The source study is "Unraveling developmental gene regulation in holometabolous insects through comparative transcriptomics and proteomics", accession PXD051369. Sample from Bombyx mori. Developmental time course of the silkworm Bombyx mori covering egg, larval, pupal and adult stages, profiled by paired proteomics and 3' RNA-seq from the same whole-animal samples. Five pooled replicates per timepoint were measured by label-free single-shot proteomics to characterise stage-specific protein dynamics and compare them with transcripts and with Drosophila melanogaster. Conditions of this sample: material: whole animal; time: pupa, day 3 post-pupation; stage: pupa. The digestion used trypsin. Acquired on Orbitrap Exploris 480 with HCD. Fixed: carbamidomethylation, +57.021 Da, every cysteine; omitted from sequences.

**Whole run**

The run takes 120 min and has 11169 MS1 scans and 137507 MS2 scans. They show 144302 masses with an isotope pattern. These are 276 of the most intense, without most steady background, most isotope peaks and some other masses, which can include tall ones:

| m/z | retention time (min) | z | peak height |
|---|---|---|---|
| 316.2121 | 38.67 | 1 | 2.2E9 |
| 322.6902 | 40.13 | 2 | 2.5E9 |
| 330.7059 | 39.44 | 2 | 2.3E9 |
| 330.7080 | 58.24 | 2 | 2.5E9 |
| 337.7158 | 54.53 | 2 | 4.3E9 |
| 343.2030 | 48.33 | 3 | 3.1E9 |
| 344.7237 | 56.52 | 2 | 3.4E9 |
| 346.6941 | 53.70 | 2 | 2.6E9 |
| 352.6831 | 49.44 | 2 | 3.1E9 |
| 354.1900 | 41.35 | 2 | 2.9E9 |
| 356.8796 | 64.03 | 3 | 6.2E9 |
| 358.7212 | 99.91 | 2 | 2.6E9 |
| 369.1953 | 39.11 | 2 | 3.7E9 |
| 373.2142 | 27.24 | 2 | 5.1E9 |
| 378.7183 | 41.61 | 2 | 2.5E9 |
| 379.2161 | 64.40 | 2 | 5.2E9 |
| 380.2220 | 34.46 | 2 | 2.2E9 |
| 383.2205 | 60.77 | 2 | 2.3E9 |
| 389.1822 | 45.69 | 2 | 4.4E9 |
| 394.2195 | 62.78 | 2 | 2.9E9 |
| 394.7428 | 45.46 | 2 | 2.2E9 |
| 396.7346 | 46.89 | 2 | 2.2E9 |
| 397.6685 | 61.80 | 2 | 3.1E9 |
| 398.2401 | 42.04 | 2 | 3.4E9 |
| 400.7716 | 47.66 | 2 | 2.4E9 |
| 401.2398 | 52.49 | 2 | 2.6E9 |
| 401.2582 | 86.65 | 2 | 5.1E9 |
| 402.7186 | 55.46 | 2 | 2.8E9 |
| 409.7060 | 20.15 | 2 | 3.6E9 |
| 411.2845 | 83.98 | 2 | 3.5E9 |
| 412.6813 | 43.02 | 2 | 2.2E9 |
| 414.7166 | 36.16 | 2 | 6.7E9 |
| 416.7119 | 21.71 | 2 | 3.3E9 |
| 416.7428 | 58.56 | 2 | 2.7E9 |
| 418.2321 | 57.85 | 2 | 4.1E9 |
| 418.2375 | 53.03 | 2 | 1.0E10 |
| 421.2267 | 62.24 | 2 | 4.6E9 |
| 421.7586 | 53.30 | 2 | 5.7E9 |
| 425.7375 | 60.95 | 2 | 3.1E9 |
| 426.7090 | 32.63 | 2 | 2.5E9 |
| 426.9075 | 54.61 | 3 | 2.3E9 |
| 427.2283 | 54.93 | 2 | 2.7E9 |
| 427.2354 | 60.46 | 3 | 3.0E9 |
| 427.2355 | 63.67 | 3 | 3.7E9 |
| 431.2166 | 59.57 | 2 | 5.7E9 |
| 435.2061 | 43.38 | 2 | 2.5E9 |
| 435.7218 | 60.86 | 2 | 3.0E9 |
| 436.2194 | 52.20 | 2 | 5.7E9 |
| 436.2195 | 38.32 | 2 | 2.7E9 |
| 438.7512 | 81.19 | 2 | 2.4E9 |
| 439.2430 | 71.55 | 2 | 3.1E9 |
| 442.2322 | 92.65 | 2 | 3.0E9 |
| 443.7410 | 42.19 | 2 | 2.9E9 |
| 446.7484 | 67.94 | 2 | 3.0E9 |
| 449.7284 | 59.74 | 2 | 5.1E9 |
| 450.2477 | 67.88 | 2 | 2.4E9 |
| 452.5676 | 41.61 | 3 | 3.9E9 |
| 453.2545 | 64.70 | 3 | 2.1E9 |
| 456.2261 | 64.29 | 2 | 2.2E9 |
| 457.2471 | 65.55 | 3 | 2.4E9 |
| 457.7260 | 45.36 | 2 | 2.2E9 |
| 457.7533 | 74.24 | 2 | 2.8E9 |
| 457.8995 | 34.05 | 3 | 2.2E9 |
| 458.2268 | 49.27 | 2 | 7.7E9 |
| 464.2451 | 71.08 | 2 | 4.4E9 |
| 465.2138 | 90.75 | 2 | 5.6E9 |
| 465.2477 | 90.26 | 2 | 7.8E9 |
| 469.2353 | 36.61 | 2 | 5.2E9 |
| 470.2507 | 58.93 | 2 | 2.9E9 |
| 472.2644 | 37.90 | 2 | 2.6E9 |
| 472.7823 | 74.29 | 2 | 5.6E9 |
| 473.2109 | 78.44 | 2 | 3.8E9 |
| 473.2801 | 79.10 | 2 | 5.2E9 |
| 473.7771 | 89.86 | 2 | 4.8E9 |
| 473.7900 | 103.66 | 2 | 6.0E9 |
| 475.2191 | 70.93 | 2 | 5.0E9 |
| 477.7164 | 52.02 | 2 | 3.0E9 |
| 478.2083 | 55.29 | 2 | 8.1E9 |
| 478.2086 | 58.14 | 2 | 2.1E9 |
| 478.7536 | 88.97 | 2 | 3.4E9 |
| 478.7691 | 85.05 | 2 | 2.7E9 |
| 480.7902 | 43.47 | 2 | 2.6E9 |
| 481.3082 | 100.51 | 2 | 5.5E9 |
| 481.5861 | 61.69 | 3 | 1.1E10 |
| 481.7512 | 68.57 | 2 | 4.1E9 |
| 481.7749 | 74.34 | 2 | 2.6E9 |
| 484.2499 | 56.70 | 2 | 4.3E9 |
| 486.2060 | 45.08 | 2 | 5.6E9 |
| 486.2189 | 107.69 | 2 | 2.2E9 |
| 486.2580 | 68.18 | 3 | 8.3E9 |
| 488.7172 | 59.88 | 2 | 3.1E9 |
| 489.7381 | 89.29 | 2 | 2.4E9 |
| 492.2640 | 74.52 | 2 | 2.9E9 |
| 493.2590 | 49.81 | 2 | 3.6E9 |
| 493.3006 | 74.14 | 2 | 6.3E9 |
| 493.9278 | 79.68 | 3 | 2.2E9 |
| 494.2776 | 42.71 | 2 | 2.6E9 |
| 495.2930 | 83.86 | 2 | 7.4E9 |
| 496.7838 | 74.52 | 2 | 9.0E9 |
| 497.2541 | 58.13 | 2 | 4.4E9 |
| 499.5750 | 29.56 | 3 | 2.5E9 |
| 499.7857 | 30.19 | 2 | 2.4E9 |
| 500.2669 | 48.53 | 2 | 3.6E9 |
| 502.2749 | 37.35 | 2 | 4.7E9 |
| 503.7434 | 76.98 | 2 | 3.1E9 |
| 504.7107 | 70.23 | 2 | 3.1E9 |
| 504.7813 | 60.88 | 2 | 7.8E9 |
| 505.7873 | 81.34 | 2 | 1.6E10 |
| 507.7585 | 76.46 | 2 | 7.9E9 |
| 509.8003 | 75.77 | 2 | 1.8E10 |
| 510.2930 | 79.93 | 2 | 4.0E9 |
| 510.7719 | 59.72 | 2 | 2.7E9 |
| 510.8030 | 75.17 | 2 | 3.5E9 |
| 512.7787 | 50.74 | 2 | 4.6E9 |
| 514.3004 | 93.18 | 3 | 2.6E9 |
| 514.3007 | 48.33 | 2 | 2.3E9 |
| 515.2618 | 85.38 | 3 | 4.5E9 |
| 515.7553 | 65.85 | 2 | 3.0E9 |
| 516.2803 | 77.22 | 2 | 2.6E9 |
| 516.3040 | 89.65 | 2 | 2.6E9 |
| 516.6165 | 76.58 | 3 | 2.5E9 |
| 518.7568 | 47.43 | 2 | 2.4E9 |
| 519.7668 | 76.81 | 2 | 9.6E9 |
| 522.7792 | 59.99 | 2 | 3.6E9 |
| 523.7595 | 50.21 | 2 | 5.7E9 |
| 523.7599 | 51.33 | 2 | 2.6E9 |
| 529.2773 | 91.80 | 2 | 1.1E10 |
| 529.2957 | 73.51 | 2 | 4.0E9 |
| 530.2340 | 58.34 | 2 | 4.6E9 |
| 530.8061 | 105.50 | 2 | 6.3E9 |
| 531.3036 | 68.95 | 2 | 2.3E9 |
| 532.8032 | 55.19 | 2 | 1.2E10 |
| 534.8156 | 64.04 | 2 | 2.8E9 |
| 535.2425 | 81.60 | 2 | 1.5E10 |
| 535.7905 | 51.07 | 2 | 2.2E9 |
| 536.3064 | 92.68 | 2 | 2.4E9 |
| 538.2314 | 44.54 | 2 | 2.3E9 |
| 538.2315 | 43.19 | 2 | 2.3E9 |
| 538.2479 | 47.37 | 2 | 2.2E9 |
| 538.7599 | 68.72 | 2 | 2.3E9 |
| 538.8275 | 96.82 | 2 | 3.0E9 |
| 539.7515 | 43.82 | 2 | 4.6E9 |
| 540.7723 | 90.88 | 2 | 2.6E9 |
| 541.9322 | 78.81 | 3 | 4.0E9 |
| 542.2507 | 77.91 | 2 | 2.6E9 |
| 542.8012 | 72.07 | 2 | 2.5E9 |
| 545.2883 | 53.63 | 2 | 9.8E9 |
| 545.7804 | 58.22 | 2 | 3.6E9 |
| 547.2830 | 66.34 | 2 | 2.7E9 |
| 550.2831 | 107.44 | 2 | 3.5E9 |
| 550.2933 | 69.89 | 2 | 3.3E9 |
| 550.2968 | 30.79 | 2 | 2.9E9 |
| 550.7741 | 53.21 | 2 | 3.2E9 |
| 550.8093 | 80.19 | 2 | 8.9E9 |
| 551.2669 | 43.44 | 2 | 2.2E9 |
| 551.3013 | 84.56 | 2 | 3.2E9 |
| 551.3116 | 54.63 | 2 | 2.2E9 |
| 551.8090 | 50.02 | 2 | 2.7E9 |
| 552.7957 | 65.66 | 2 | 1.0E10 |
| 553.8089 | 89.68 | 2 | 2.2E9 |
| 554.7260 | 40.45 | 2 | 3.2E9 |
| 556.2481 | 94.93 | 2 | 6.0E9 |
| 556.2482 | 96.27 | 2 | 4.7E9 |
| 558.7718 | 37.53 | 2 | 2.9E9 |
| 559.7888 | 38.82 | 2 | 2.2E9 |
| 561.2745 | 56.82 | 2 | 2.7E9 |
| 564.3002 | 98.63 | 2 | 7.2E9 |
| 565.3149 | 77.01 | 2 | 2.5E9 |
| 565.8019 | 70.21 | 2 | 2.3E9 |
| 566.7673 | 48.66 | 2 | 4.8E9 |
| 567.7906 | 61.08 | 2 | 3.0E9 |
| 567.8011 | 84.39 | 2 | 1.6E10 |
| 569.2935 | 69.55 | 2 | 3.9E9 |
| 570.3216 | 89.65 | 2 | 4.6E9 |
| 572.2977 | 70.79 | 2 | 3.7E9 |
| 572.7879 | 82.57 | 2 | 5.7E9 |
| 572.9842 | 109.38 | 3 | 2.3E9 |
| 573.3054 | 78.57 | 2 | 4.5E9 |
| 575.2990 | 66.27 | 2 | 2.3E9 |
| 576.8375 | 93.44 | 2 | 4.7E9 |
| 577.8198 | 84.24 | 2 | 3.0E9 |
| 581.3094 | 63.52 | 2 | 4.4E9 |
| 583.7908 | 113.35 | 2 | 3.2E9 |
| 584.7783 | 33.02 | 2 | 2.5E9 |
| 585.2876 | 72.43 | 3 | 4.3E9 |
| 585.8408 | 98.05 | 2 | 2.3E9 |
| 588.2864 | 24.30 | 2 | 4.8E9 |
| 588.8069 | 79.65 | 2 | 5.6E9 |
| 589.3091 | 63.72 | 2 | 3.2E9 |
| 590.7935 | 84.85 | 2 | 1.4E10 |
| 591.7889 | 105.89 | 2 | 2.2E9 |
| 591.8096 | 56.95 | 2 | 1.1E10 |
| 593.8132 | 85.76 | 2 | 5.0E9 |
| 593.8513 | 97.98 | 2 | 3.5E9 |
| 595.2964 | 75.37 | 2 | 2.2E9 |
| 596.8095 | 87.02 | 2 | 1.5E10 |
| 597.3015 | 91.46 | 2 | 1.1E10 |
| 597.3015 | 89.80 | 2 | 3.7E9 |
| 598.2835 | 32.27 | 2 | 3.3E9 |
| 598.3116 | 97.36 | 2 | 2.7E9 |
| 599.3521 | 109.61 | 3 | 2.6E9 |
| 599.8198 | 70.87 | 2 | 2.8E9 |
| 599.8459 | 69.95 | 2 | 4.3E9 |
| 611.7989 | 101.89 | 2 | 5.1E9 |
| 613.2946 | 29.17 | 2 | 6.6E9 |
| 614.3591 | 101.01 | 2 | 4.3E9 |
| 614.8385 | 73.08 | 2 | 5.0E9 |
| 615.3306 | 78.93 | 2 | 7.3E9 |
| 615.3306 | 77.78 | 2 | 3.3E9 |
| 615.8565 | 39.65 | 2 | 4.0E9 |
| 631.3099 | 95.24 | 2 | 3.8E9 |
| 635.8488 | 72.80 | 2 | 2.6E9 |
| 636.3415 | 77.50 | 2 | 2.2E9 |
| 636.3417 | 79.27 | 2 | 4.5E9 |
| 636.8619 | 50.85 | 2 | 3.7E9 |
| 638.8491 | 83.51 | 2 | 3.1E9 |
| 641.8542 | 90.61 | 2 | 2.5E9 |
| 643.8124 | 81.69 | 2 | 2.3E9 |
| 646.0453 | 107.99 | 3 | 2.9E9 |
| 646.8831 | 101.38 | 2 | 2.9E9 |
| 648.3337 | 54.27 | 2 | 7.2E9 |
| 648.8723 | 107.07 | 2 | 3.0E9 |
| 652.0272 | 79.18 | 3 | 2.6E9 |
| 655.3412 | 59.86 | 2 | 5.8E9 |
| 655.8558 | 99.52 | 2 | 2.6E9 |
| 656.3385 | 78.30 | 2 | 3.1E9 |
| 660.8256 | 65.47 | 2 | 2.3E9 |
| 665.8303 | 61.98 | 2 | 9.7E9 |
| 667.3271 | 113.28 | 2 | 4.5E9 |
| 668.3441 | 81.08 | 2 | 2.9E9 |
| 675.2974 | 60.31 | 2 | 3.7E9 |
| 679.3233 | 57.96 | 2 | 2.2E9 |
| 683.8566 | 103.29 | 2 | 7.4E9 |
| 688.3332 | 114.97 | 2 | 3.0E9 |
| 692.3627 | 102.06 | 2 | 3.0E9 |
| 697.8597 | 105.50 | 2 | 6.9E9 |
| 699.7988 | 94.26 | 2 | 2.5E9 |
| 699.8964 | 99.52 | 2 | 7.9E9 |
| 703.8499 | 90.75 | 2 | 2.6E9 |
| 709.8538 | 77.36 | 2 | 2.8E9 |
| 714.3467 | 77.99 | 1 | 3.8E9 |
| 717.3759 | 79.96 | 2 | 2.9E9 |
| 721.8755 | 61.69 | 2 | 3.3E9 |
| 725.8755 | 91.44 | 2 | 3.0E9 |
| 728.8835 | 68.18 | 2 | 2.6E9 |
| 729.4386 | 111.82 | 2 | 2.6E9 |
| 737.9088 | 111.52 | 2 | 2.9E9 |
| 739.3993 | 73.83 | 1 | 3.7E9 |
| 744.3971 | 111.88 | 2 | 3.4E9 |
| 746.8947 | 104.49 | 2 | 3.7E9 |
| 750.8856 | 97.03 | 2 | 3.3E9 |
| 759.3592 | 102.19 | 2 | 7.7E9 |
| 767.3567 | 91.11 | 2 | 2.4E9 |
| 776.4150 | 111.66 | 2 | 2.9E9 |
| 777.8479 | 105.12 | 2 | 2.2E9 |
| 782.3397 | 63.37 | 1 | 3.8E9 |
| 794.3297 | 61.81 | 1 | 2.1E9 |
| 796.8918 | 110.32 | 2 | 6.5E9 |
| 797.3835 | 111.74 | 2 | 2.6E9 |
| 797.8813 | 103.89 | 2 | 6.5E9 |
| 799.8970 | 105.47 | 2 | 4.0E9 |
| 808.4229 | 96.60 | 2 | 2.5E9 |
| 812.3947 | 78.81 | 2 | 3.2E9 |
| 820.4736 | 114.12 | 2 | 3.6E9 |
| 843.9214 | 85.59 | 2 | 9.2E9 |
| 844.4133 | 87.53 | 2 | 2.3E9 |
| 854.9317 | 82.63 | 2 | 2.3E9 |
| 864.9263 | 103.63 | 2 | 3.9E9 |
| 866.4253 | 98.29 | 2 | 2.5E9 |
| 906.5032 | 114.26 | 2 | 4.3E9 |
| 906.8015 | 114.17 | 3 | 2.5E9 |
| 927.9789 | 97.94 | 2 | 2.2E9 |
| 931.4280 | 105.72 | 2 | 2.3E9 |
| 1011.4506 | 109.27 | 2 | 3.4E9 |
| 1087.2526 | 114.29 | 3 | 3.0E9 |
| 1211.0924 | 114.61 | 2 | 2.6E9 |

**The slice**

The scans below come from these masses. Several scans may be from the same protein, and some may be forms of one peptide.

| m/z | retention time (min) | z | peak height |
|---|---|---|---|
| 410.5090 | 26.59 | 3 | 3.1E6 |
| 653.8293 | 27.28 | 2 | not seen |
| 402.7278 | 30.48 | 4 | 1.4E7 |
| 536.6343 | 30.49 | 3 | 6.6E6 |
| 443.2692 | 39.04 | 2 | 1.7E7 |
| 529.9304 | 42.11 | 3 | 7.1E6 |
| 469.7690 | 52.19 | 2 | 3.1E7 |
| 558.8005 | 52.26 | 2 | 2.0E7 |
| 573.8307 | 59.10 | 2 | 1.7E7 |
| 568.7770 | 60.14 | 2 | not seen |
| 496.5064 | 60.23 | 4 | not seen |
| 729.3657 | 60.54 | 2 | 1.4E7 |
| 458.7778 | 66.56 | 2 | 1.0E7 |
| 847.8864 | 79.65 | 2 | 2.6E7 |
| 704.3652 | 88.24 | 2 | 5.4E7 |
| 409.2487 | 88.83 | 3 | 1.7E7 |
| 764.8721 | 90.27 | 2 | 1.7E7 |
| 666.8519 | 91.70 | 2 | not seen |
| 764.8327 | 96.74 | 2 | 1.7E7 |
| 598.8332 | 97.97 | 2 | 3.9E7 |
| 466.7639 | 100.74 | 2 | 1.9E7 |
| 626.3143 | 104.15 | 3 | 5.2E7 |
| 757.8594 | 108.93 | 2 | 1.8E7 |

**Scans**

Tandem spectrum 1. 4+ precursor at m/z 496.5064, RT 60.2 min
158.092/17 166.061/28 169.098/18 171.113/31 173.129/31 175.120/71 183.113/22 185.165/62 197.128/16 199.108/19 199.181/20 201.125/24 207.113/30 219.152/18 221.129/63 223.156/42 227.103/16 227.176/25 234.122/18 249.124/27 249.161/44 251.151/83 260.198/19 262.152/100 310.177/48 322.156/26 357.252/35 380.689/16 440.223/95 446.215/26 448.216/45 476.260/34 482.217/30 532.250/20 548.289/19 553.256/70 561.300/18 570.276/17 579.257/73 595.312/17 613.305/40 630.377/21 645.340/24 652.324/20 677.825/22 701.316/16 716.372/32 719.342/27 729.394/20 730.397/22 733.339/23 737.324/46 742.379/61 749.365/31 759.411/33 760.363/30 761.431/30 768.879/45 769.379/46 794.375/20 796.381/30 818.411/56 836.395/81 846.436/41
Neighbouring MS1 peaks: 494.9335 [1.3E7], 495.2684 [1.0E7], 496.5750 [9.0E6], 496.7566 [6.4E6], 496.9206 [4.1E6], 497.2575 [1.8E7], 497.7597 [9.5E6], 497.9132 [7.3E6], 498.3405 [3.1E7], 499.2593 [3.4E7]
Fragment matches: none
Matches: unidentified
A peptide near this m/z would explain some peaks: HIACAVSGLMADSR, charge 3, m/z 496.57; its peaks: 175.12 [y1], 251.15 [b2], 262.15 [y2], 448.22 [y4], 482.22 [b4], 553.26 [b5], 579.26 [y5], 652.32 [b6], 749.37 [y7], 796.38 [b8], 836.40 [y8]

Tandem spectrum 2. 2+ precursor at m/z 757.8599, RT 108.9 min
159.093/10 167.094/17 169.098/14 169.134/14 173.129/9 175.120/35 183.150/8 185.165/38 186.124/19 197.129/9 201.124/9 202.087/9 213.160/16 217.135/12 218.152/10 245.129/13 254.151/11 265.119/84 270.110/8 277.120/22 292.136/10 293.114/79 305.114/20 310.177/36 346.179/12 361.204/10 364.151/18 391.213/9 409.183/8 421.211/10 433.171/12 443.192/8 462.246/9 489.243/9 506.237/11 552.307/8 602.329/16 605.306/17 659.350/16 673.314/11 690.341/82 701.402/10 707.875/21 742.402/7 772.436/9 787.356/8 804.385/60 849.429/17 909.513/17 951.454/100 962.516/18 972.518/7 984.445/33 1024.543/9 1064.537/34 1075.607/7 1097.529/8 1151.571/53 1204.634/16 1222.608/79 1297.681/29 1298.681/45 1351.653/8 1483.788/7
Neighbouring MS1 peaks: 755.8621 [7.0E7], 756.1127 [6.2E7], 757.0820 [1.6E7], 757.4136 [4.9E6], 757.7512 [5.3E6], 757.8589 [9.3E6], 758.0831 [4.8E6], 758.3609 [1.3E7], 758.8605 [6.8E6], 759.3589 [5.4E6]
Fragment matches: 175.12 [y1], 361.20 [y2], 462.25 [y3], 690.34 [y5], 804.39 [y6], 951.45 [y7], 1064.54 [y8], 1151.57 [y9], 1222.61 [y10], 1351.65 [y11], 293.11 [b2], 364.15 [b3], 673.31 [y5-NH3], 787.36 [y6-NH3], 433.17 [b4-H2O], 265.12 [a2], 173.13 [int(SL-CO)], 201.12 [int(SL)], 159.09 [immonium W]
Matches:
  YEASLFNPMTWR (secure, 99%)

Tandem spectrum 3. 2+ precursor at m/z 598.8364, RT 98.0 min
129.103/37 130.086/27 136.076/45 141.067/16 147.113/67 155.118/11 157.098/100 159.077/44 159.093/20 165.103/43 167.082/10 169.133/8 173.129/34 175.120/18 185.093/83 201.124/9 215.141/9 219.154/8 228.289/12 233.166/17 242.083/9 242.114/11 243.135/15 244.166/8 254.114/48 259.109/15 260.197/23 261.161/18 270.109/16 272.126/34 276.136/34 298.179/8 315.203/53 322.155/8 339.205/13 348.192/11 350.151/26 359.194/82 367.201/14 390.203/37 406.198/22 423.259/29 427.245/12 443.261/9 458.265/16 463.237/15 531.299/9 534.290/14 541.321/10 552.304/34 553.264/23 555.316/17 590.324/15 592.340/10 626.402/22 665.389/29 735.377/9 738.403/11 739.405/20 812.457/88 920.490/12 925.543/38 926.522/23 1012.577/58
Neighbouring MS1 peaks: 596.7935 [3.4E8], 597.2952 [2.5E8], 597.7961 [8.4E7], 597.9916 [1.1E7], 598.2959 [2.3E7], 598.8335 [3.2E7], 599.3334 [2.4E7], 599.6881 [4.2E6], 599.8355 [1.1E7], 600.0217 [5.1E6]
Fragment matches: 147.11 [y1], 260.20 [y2], 423.26 [y3], 552.30 [y4], 665.39 [y5], 812.46 [y6], 925.54 [y7], 1012.58 [y8], 555.32 [y9++], 185.09 [b2], 272.13 [b3], 129.10 [y1-H2O], 130.09 [y1-NH3], 534.29 [y4-H2O], 167.08 [b2-H2O], 254.11 [b3-H2O], 367.20 [b4-H2O], 157.10 [a2], 590.32 [parent-NH3++], 173.13 [int(SI-CO)], 201.12 [int(SI)], 215.14 [int(IE-CO)], 233.17 [int(IF-CO)], 243.14 [int(IE)], 261.16 [int(IF)], 298.18 [int(PSI)], 348.19 [int(SIF)], 390.20 [int(FIE)], 406.20 [int(IEY)], 553.26 [int(FIEY)], 136.08 [immonium Y]
Matches:
  SPSIFIEYIK (probable, 90%)

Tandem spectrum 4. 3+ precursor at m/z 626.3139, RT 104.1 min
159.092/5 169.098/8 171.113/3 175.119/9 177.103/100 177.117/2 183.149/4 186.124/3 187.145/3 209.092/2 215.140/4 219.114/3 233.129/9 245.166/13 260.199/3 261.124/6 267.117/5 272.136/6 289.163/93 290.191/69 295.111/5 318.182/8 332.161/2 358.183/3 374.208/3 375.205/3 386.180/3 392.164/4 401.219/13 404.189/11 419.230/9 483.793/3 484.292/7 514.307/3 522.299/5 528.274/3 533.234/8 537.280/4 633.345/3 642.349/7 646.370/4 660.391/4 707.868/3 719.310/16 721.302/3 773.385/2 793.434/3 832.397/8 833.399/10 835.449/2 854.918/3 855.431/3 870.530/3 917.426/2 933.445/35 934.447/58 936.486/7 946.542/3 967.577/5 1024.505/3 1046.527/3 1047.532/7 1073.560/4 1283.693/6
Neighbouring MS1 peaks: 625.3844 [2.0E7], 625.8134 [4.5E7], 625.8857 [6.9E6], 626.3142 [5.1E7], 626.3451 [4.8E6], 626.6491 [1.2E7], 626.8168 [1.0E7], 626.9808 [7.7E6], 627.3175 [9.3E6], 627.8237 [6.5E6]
Fragment matches: 260.20 [y2], 835.45 [y6], 936.49 [y7], 1073.56 [y8], 537.28 [y8++], 1283.69 [y10], 642.35 [y10++], 707.87 [y11++], 773.39 [y12++], 854.92 [y13++], 169.10 [b2], 332.16 [b3], 528.27 [y8-H2O++], 633.35 [y10-H2O++], 159.09 [immonium W]
Matches:
  APYMMPLHTNWFQIK (probable, 90%)

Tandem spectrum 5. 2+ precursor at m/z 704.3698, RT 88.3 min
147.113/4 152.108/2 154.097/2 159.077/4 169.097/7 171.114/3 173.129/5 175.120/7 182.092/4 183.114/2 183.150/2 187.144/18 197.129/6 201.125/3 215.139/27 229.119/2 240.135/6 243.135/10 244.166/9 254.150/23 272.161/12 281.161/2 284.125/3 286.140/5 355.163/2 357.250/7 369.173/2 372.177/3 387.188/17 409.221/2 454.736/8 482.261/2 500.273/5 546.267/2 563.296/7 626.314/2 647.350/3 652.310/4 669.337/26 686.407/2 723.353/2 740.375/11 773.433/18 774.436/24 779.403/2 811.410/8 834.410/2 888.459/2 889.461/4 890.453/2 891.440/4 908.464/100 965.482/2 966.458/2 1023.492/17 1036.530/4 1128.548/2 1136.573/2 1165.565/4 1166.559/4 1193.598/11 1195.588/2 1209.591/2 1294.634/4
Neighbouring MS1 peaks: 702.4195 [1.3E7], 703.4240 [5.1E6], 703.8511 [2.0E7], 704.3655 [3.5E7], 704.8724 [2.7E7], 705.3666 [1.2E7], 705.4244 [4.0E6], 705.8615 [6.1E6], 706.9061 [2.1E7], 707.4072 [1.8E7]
Fragment matches: 175.12 [y1], 409.22 [y3], 669.34 [y5], 740.38 [y6], 811.41 [y7], 908.46 [y8], 454.74 [y8++], 1023.49 [y9], 1136.57 [y10], 1193.60 [y11], 215.14 [b2], 272.16 [b3], 500.27 [b5], 652.31 [y5-NH3], 723.35 [y6-NH3], 890.45 [y8-H2O], 891.44 [y8-NH3], 197.13 [b2-H2O], 254.15 [b3-H2O], 482.26 [b5-H2O], 187.14 [a2], 244.17 [a3], 159.08 [int(TG)], 169.10 [int(PA)], 171.11 [int(GL)], 201.13 [int(LD-CO)], 229.12 [int(LD)], 240.14 [int(PAA)], 284.13 [int(DPA)], 286.14 [int(GLD)], 355.16 [int(DPAA)], 387.19 [int(TGLD)]
Matches:
  ITGLDPAAPYFSR (secure, 99%)
Apparently also in the isolation window: IEEFDPLPQYR, charge 2, m/z 703.85; its peaks: 243.14 [b2], 372.18 [b3], 563.30 [y4], 773.43 [y6], 888.46 [y7]

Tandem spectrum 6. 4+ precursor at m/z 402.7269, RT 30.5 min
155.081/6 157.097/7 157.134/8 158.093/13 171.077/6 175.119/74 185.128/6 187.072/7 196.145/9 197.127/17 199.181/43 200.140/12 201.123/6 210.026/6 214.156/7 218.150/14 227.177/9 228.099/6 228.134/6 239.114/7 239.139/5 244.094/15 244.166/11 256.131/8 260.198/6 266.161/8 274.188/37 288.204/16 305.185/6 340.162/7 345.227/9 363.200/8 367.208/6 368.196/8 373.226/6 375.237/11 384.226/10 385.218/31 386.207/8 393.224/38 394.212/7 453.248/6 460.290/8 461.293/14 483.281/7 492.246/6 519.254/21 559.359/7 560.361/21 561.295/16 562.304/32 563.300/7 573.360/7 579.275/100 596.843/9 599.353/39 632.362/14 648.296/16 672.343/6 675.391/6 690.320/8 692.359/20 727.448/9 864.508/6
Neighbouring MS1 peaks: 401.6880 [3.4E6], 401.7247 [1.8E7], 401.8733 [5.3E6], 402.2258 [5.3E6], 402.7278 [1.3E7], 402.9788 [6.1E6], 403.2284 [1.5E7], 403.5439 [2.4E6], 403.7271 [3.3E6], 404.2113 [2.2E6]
Fragment matches: 260.20 [y2], 599.35 [y7], 727.45 [y8], 864.51 [y9], 483.28 [y10++], 596.84 [y12++], 632.36 [y13++], 157.10 [b2]
Matches:
  VGSTANITHKPGGGAIK (probable, 90%)

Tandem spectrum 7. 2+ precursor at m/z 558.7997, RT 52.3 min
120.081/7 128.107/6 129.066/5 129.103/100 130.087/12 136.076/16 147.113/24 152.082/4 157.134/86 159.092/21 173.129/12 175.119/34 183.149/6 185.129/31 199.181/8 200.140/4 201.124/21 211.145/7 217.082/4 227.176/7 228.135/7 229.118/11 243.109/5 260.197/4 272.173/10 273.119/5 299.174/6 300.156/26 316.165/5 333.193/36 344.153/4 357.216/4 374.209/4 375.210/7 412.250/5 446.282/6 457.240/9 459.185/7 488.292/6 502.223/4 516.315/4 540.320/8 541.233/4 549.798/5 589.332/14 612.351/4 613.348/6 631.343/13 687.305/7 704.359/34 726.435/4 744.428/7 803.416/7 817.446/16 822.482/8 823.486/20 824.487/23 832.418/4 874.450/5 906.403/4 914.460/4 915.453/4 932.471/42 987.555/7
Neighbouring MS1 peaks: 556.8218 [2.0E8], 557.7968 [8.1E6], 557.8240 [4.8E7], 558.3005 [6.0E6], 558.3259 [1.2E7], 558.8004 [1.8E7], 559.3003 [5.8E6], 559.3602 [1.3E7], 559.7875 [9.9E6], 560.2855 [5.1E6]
Fragment matches: 147.11 [y1], 589.33 [y5], 704.36 [y6], 817.45 [y7], 932.47 [y8], 185.13 [b2], 300.16 [b3], 129.10 [y1-H2O], 130.09 [y1-NH3], 357.22 [y3-NH3], 914.46 [y8-H2O], 157.13 [a2], 549.80 [parent-H2O++], 459.19 [int(DTNQ)]
Matches:
  ALDIDTNQVK (secure, 98%)

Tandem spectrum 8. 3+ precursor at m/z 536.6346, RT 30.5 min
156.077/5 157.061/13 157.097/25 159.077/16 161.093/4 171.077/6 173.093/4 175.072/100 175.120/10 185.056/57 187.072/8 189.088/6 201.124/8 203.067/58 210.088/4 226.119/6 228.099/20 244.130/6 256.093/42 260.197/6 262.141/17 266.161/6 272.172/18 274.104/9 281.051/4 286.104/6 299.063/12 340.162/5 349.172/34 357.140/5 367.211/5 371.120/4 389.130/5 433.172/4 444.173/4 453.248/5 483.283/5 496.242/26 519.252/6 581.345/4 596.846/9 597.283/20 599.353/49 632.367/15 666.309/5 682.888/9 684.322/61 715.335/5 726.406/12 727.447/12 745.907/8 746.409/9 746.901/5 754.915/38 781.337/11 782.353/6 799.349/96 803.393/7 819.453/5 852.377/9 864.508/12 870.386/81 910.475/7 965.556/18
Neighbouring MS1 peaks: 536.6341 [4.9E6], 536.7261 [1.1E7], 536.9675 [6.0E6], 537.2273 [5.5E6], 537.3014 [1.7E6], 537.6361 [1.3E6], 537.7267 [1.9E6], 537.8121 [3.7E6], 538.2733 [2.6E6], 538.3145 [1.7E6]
Same neutral mass as scan 6, in a different charge state and at about the same time. Shared peaks include that scan's b2, y2, y7, y8, y9, y10++, y12++ and y13++.
Fragment matches: 260.20 [y2], 599.35 [y7], 727.45 [y8], 864.51 [y9], 965.56 [y10], 483.28 [y10++], 596.85 [y12++], 632.37 [y13++], 682.89 [y14++], 726.41 [y15++], 754.92 [y16++], 157.10 [b2], 244.13 [b3], 745.91 [y16-H2O++], 746.41 [y16-NH3++], 226.12 [b3-H2O], 340.16 [int(PGGGA)], 367.21 [int(THK)], 453.25 [int(PGGGAI)]
Matches:
  VGSTANITHKPGGGAIK (secure, 99%)

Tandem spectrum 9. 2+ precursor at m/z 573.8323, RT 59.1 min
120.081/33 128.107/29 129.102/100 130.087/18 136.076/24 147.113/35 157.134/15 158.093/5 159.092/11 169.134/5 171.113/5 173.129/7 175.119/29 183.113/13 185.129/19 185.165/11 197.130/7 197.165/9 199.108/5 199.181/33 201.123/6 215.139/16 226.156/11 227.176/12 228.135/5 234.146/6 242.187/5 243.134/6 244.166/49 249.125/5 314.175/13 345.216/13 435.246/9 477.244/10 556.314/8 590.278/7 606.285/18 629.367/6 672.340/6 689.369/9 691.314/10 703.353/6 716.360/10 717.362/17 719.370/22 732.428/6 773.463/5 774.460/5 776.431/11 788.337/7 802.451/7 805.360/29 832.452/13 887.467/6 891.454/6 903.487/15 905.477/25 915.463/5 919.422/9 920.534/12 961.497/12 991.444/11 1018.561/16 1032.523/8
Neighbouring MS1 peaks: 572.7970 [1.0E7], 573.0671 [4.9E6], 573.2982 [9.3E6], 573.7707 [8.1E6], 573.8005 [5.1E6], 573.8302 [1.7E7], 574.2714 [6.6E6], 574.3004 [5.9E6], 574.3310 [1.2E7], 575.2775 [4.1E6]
Fragment matches: 147.11 [y1], 244.17 [y2], 345.22 [y3], 629.37 [y6], 776.43 [y7], 905.48 [y8], 1018.56 [y9], 242.19 [b2], 689.37 [b6], 802.45 [b7], 903.49 [b8], 129.10 [y1-H2O], 130.09 [y1-NH3], 226.16 [y2-H2O], 887.47 [y8-H2O], 672.34 [b6-NH3], 774.46 [a7], 120.08 [immonium F]
Matches:
  KLEFGNITPK (secure, 99%)
Apparently also in the isolation window: LAELLESQSR, charge 2, m/z 573.31; its peaks: 175.12 [y1], 185.13 [b2], 314.18 [b3], 477.24 [y4], 606.29 [y5], 719.37 [y6], 832.45 [y7], 961.50 [y8]

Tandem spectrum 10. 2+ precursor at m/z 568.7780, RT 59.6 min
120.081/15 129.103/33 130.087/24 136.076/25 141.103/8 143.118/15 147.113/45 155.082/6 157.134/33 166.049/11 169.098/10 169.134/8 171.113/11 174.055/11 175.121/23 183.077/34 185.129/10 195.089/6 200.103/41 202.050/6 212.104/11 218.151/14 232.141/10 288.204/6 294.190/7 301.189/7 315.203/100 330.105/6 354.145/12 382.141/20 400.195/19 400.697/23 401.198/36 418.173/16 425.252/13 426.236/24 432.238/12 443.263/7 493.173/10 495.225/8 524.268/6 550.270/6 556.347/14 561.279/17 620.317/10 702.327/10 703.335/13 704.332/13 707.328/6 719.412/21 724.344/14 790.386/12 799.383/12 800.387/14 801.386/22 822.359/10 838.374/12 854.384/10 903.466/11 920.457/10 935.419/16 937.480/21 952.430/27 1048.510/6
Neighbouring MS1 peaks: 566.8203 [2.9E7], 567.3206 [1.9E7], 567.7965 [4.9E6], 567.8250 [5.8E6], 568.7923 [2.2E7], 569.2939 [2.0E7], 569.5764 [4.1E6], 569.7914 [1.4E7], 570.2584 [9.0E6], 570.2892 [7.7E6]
Fragment matches: 175.12 [y1], 432.24 [y3], 561.28 [y4], 724.34 [y5], 952.43 [y7], 185.13 [b2], 157.13 [a2], 136.08 [immonium Y]
Matches:
  ALNNYEAWR (secure, 99%)

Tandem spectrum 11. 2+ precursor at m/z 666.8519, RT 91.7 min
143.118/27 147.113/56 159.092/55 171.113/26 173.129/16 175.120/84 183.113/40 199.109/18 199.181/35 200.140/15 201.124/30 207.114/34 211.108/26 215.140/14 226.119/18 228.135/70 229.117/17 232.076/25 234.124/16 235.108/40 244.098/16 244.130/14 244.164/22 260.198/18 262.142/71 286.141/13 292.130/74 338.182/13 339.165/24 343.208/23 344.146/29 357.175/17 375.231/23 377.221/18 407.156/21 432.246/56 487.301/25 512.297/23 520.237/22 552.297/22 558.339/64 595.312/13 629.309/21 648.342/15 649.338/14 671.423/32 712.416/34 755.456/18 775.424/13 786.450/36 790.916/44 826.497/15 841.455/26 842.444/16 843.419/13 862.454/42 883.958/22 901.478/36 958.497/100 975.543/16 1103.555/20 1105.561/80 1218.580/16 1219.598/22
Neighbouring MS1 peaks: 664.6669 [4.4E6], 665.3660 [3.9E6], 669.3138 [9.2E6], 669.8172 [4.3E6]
Fragment matches: 175.12 [y1], 487.30 [y4], 558.34 [y5], 671.42 [y6], 786.45 [y7], 901.48 [y8], 958.50 [y9], 1105.56 [y10], 228.14 [b2], 211.11 [b2-NH3], 200.14 [a2], 344.15 [int(DDI)]
Matches:
  LNFGDDIAAQLR (secure, 99%)

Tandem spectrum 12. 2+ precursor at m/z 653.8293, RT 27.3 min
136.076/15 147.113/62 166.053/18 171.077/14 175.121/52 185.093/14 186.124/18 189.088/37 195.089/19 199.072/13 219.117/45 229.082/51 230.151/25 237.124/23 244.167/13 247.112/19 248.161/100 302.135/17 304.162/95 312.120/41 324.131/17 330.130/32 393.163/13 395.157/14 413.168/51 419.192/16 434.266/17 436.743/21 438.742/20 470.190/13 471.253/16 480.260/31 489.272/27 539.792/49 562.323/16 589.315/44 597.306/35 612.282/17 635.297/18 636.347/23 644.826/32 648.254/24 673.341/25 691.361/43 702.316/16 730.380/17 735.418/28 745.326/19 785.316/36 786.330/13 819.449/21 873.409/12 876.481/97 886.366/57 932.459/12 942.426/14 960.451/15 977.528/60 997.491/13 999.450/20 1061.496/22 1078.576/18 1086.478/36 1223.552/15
Fragment matches: 147.11 [y1], 248.16 [y2], 434.27 [y4], 562.32 [y5], 691.36 [y6], 876.48 [y8], 438.74 [y8++], 977.53 [y9], 489.27 [y9++], 1078.58 [y10], 539.79 [y10++], 597.31 [y11++], 229.08 [b2], 330.13 [b3], 230.15 [y2-H2O], 480.26 [y9-H2O++], 312.12 [b3-H2O], 413.17 [b4-H2O], 470.19 [b5-H2O], 942.43 [b9-H2O], 302.14 [a3], 644.83 [parent-H2O++], 186.12 [int(GK)]
Matches:
  [+42.0106]-ADTTGKEQSVTK (secure, 99%)

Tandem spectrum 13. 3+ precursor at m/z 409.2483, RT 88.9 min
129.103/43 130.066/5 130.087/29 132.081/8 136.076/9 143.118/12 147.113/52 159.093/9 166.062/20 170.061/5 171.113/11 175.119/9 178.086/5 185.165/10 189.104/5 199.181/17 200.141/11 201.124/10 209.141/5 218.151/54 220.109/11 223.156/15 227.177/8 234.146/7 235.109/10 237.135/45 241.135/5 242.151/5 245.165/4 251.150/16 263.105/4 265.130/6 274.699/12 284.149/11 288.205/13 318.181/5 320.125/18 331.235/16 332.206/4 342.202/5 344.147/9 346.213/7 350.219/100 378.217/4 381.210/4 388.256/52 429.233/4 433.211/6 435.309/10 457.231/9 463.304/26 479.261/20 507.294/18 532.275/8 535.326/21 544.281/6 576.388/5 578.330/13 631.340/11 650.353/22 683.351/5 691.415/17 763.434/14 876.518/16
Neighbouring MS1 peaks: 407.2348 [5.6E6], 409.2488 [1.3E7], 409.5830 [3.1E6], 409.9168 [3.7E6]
Fragment matches: 147.11 [y1], 218.15 [y2], 331.24 [y3], 388.26 [y4], 535.33 [y5], 650.35 [y6], 763.43 [y7], 876.52 [y8], 507.29 [y9++], 350.22 [b3], 463.30 [b4], 576.39 [b5], 691.42 [b6], 346.21 [b6++], 129.10 [y1-H2O], 130.09 [y1-NH3], 200.14 [y2-H2O], 201.12 [y2-NH3], 332.21 [b3-H2O], 185.17 [a2], 435.31 [a4], 143.12 [int(GL-CO)], 171.11 [int(GL)], 199.18 [int(II-CO)], 209.14 [int(VH-CO)], 223.16 [int(HI-CO)], 227.18 [int(II)], 235.11 [int(DF-CO)], 237.14 [int(VH)], 242.15 [int(GLA)], 251.15 [int(HI)], 263.11 [int(DF)], 318.18 [int(FGL)], 320.13 [int(DFG)], 342.20 [int(IID)], 433.21 [int(IDFG)], 479.26 [int(HIID)]
Matches:
  IVHIIDFGLAK (secure, 99%)

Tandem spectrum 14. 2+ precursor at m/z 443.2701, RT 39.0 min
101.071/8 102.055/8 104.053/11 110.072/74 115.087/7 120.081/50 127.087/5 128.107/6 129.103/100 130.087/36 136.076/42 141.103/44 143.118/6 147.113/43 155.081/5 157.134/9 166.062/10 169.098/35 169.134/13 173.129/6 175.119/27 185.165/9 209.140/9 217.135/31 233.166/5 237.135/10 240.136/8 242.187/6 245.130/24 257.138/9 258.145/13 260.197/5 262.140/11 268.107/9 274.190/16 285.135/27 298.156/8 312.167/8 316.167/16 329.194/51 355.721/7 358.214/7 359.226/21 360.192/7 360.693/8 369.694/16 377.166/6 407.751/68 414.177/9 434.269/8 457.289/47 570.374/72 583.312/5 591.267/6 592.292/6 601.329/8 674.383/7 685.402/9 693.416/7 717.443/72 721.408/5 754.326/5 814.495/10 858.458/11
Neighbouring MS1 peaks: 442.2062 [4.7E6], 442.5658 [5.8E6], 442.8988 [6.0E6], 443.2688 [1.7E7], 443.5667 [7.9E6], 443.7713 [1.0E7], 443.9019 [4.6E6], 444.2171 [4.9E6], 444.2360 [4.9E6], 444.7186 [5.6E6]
Fragment matches: 175.12 [y1], 329.19 [y3], 457.29 [y4], 570.37 [y5], 717.44 [y6], 359.23 [y6++], 814.50 [y7], 407.75 [y7++], 169.10 [b2], 316.17 [b3], 312.17 [y3-NH3], 298.16 [b3-H2O], 693.42 [b7-H2O], 141.10 [a2], 434.27 [parent-H2O++], 127.09 [int(PG-CO)], 155.08 [int(PG)], 217.14 [int(PF-CO)], 242.19 [int(LK)], 245.13 [int(PF)], 358.21 [int(PFL)], 120.08 [immonium F]
Matches:
  APFLKPGR (secure, 99%)

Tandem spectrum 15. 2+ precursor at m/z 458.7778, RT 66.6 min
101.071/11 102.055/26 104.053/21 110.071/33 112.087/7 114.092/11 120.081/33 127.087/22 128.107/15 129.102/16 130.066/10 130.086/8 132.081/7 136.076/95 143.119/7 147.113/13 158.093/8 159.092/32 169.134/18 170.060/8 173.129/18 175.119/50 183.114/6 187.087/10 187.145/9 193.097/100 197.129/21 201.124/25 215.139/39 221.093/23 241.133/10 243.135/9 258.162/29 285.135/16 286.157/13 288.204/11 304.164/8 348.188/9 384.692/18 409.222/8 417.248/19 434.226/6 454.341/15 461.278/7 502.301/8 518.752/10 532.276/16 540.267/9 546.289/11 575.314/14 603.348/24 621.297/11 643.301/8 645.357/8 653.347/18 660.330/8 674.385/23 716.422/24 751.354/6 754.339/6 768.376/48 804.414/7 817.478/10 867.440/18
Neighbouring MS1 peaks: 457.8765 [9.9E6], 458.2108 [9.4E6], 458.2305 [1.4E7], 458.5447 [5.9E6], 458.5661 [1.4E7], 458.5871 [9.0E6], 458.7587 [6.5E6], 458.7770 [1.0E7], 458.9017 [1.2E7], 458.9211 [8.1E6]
Fragment matches: 175.12 [y1], 502.30 [y4], 603.35 [y5], 817.48 [y7], 201.12 [b2], 158.09 [y1-NH3], 183.11 [b2-H2O], 173.13 [a2], 112.09 [immonium R-NH3]
Matches:
  VTITLVDR (probable, 85%)
Apparently also in the isolation window: KLVLMEQDLER, charge 3, m/z 458.59; its peaks: 304.16 [y2], 417.25 [y3], 454.34 [b4], 532.28 [y4], 660.33 [y5]

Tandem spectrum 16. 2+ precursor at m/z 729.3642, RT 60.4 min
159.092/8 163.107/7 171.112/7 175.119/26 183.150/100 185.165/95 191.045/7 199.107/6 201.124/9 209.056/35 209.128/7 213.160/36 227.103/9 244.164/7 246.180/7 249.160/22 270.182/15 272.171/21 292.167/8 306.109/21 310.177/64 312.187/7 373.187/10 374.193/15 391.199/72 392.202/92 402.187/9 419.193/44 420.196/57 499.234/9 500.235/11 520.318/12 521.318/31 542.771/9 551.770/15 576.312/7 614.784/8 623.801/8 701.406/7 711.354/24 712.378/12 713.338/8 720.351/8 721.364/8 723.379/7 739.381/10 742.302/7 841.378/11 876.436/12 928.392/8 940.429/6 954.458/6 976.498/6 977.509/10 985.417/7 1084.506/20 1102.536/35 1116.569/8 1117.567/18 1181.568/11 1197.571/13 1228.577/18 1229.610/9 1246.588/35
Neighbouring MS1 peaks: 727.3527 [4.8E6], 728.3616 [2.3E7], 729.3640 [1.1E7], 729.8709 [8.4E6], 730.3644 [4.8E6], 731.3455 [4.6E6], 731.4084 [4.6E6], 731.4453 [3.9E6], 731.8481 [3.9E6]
Fragment matches: 175.12 [y1], 976.50 [y10], 1116.57 [y12-CH4SO], 249.16 [a2], 720.35 [parent-NH3++], 977.51 [y10 isotope], 1117.57 [y12-CH4SO isotope]
Matches:
  YIGM[+15.9949]SSEATVLGGR with an M+1 precursor (outside chance, 25%)
  GLTAREFNSYGSR (outside chance, 5%)

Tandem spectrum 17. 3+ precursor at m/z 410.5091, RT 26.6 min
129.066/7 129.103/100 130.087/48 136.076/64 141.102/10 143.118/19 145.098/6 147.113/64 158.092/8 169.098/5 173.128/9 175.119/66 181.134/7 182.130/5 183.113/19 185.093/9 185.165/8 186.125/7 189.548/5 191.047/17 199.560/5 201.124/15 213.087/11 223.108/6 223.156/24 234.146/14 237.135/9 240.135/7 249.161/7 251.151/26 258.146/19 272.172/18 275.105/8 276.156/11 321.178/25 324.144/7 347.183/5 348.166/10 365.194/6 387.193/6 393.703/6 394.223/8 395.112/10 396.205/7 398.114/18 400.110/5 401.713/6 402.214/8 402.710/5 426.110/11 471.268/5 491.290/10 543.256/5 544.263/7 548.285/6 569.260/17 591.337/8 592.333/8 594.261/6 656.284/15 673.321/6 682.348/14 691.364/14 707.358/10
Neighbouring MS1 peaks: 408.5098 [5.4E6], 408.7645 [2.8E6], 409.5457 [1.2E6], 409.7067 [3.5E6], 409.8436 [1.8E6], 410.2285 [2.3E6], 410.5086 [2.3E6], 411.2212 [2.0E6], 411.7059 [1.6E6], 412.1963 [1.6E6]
Fragment matches: none
Matches: no confident match

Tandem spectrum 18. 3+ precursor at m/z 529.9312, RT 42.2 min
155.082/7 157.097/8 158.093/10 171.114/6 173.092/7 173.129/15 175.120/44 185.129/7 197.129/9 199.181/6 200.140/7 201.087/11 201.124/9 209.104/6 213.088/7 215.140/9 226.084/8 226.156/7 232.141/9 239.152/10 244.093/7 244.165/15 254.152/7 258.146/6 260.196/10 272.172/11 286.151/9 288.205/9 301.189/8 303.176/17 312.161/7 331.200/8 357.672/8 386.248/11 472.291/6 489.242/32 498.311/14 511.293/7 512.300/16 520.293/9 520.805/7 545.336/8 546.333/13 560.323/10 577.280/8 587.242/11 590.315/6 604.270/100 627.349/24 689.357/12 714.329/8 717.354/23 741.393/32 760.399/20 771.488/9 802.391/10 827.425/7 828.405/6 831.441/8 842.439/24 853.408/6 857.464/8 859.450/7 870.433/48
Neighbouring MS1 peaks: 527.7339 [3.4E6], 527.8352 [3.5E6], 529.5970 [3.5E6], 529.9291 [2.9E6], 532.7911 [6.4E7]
Fragment matches: none
Matches: unknown

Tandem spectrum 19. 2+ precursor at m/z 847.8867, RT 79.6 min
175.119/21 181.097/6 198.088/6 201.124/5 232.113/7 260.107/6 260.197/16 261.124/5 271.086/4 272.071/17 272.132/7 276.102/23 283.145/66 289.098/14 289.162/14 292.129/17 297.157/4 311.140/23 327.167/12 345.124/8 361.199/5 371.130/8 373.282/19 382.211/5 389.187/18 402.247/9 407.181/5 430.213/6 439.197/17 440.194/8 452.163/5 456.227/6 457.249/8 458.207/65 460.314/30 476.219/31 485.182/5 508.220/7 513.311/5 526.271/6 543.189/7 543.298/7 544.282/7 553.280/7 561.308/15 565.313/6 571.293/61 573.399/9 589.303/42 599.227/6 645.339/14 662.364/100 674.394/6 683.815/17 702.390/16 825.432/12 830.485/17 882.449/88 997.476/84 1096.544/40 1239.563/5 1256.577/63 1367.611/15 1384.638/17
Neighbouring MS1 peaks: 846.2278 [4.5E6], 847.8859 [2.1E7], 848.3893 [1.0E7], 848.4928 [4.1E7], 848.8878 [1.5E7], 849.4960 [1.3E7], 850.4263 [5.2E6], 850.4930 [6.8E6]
Fragment matches: 175.12 [y1], 289.16 [y2], 402.25 [y3], 565.31 [y4], 662.36 [y5], 825.43 [y6], 882.45 [y7], 997.48 [y8], 1096.54 [y9], 1256.58 [y10], 1384.64 [y11], 311.14 [b2], 439.20 [b3], 599.23 [b4], 645.34 [y5-NH3], 1367.61 [y11-NH3], 683.82 [y11-H2O++], 283.15 [a2], 232.11 [int(CV-CO)], 260.11 [int(CV)], 261.12 [int(YP)], 289.10 [int(QC)], 292.13 [int(YQ)], 452.16 [int(YQC)]
Matches:
  FYQCVDGYPYLNR (secure, 99%)

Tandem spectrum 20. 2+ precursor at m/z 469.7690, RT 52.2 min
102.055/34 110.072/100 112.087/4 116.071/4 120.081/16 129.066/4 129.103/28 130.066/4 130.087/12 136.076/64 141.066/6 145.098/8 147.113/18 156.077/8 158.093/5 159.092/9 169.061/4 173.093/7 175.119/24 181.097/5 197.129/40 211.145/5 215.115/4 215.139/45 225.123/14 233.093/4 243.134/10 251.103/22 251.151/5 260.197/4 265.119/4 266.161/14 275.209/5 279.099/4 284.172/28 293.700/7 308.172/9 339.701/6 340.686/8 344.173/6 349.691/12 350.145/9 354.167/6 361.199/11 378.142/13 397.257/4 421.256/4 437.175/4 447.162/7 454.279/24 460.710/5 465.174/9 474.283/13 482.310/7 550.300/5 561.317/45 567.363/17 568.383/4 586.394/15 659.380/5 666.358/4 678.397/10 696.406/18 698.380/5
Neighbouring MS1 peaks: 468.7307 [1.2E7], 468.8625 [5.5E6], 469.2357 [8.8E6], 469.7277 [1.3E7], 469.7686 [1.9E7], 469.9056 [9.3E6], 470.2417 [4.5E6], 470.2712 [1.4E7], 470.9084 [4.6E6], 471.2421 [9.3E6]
Fragment matches: 147.11 [y1], 284.17 [y2], 397.26 [y3], 454.28 [y4], 567.36 [y5], 696.41 [y6], 243.13 [b2], 129.10 [y1-H2O], 130.09 [y1-NH3], 266.16 [y2-H2O], 678.40 [y6-H2O], 339.70 [y6-H2O++], 225.12 [b2-H2O], 354.17 [b3-H2O], 102.06 [a1], 215.14 [a2], 308.17 [int(GLH)], 421.26 [int(LGLH)], 110.07 [immonium H]
Matches:
  ELELGLHK (secure, 99%)

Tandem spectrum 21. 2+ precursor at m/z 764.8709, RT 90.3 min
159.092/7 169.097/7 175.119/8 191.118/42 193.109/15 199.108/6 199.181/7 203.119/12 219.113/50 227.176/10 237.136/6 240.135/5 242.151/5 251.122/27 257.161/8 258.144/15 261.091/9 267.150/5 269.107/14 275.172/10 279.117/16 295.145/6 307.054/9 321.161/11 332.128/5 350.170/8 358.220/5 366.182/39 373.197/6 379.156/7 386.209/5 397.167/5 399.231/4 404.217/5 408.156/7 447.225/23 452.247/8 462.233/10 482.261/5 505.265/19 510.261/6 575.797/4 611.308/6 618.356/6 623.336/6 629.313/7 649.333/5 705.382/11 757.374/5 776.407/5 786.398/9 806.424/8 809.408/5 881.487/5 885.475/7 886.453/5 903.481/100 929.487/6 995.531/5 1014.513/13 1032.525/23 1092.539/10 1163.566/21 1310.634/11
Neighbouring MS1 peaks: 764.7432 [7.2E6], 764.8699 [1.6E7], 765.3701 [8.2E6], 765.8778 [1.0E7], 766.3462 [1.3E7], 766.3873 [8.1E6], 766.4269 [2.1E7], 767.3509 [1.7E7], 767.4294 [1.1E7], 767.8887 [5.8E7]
Fragment matches: 275.17 [y2], 404.22 [y3], 505.27 [y4], 618.36 [y5], 705.38 [y6], 806.42 [y7], 903.48 [y8], 452.25 [y8++], 1032.53 [y9], 1163.57 [y10], 1310.63 [y11], 219.11 [b2], 366.18 [b3], 257.16 [y2-H2O], 258.14 [y2-NH3], 386.21 [y3-H2O], 885.48 [y8-H2O], 886.45 [y8-NH3], 1014.51 [y9-H2O], 191.12 [a2], 199.11 [int(PT)], 251.12 [int(FM-CO)], 261.09 [int(ME)], 267.15 [int(FF-CO)], 279.12 [int(FM)], 295.15 [int(FF)], 629.31 [int(PTSLTE)]
Matches:
  AFFMEPTSLTEQK (secure, 99%)

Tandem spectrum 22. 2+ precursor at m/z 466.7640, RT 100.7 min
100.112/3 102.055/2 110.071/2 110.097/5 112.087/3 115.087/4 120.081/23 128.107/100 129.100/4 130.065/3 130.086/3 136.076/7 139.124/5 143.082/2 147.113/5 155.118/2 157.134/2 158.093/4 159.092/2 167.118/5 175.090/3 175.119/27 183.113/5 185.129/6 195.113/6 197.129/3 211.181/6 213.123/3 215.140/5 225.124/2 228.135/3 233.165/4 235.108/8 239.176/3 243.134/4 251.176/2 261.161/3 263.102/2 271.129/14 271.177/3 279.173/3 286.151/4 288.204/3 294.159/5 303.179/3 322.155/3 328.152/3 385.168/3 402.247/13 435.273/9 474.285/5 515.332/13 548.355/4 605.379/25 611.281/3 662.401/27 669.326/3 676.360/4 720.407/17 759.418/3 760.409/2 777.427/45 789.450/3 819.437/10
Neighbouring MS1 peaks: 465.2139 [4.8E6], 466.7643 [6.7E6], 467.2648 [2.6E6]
Fragment matches: 175.12 [y1], 402.25 [y3], 515.33 [y4], 662.40 [y5], 271.13 [b2], 158.09 [y1-NH3], 243.13 [a2], 112.09 [immonium R-NH3], 120.08 [immonium F]
Matches:
  [+42.0106]-DLFIINR (uncertain, 60%)

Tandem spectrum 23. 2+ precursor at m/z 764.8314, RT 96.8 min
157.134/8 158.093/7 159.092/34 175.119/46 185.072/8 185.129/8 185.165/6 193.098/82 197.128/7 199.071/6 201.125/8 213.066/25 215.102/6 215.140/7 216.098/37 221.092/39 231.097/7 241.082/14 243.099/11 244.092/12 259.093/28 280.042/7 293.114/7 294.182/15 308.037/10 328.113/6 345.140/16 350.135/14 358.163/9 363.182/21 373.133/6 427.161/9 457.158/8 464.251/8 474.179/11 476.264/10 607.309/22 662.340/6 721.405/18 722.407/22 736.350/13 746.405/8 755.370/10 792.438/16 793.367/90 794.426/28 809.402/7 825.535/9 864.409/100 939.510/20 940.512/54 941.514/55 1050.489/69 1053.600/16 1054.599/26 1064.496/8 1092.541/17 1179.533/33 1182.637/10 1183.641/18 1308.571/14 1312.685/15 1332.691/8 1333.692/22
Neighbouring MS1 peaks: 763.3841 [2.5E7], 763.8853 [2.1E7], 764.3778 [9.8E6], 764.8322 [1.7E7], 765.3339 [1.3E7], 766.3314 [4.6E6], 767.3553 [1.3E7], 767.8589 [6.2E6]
Fragment matches: 175.12 [y1], 363.18 [y3], 476.26 [y4], 607.31 [y5], 736.35 [y6], 793.37 [y7], 864.41 [y8], 1050.49 [y9], 1179.53 [y10], 1308.57 [y11], 221.09 [b2], 350.14 [b3], 158.09 [y1-NH3], 193.10 [a2], 231.10 [int(EE-CO)], 241.08 [int(EE-H2O)], 259.09 [int(EE)], 293.11 [int(YE)], 159.09 [immonium W]
Matches:
  GYEEWAGEMIGMR (secure, 99%)

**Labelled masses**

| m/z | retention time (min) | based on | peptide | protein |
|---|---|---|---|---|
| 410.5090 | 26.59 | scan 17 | unknown | - |
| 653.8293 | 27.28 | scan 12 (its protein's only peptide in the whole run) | [+42.0106]-ADTTGKEQSVTK | DNA-directed RNA polymerases I, II, and III subunit RPABC4 (A0A8R2ASY4) (rests on one peptide) |
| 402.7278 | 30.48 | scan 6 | VGSTANITHKPGGGAIK | Microtubule-associated protein (A0A8R2LVT3) |
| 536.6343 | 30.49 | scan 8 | VGSTANITHKPGGGAIK | Microtubule-associated protein (A0A8R2LVT3) |
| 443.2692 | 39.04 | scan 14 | APFLKPGR | Chitin-binding type-2 domain-containing protein (A0A8R2R2P2) |
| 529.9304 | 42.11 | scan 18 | unknown | - |
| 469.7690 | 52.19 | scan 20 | ELELGLHK | Chitin-binding type-2 domain-containing protein (A0A8R2R2P2) |
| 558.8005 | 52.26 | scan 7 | ALDIDTNQVK | E3 ubiquitin-protein ligase CHIP (W0SPF2) |
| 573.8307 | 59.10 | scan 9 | KLEFGNITPK | Microtubule-associated protein (A0A8R2LVT3) |
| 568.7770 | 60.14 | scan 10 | ALNNYEAWR | Chitin-binding type-2 domain-containing protein (A0A8R2R2P2) |
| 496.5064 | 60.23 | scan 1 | unknown | - |
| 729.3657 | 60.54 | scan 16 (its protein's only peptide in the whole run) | YIGM[+15.9949]SSEATVLGGR with an M+1 precursor (only a guess) | ENTH domain-containing protein (A0A8R2M9E8), if the peptide is right (rests on one peptide) |
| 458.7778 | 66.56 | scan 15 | VTITLVDR | Lipase domain-containing protein (A0A8R2R299) |
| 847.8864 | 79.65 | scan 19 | FYQCVDGYPYLNR | Chitin-binding type-2 domain-containing protein (A0A8R2R2P2) |
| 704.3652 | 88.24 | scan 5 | ITGLDPAAPYFSR | Lipase domain-containing protein (A0A8R2R299) |
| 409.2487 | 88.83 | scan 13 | IVHIIDFGLAK | non-specific serine/threonine protein kinase (A0A8R2R641) |
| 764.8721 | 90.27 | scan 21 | AFFMEPTSLTEQK | Chitinase domain-containing protein 1 (A0A8R2ARL8) |
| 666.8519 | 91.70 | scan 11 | LNFGDDIAAQLR | E3 ubiquitin-protein ligase CHIP (W0SPF2) |
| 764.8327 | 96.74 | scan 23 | GYEEWAGEMIGMR | Chitin-binding type-2 domain-containing protein (A0A8R2R2P2) |
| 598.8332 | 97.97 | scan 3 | SPSIFIEYIK | Lipase domain-containing protein (A0A8R2R299) |
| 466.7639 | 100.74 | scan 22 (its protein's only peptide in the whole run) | [+42.0106]-DLFIINR (uncertain) | ATP-dependent RNA helicase (A0A8R1WR71), if the peptide is right (rests on one peptide) |
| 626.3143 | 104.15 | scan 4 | APYMMPLHTNWFQIK | Chitin-binding type-2 domain-containing protein (A0A8R2R2P2) |
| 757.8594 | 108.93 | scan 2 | YEASLFNPMTWR | Lipase domain-containing protein (A0A8R2R299) |

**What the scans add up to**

- Scans 2, 3, 5 and 15: 4 peptides of Lipase domain-containing protein (A0A8R2R299). These scans cover residues 219-231, 413-420, 465-476 and 480-489 of its 524 residues.
- Scans 4, 10, 14, 19, 20 and 23: 6 peptides of Chitin-binding type-2 domain-containing protein (A0A8R2R2P2). These scans cover residues 61-73, 221-233, 252-259, 363-385 and 416-424 of its 493 residues.
- Scans 6, 8 and 9: 2 peptides of Microtubule-associated protein (100302034, A0A8R2LVT3). These scans cover residues 591-600 and 662-678 of its 769 residues.
- Scans 7 and 11: 2 peptides of E3 ubiquitin-protein ligase CHIP (101746780, W0SPF2). These scans cover residues 73-82 and 116-127 of its 287 residues.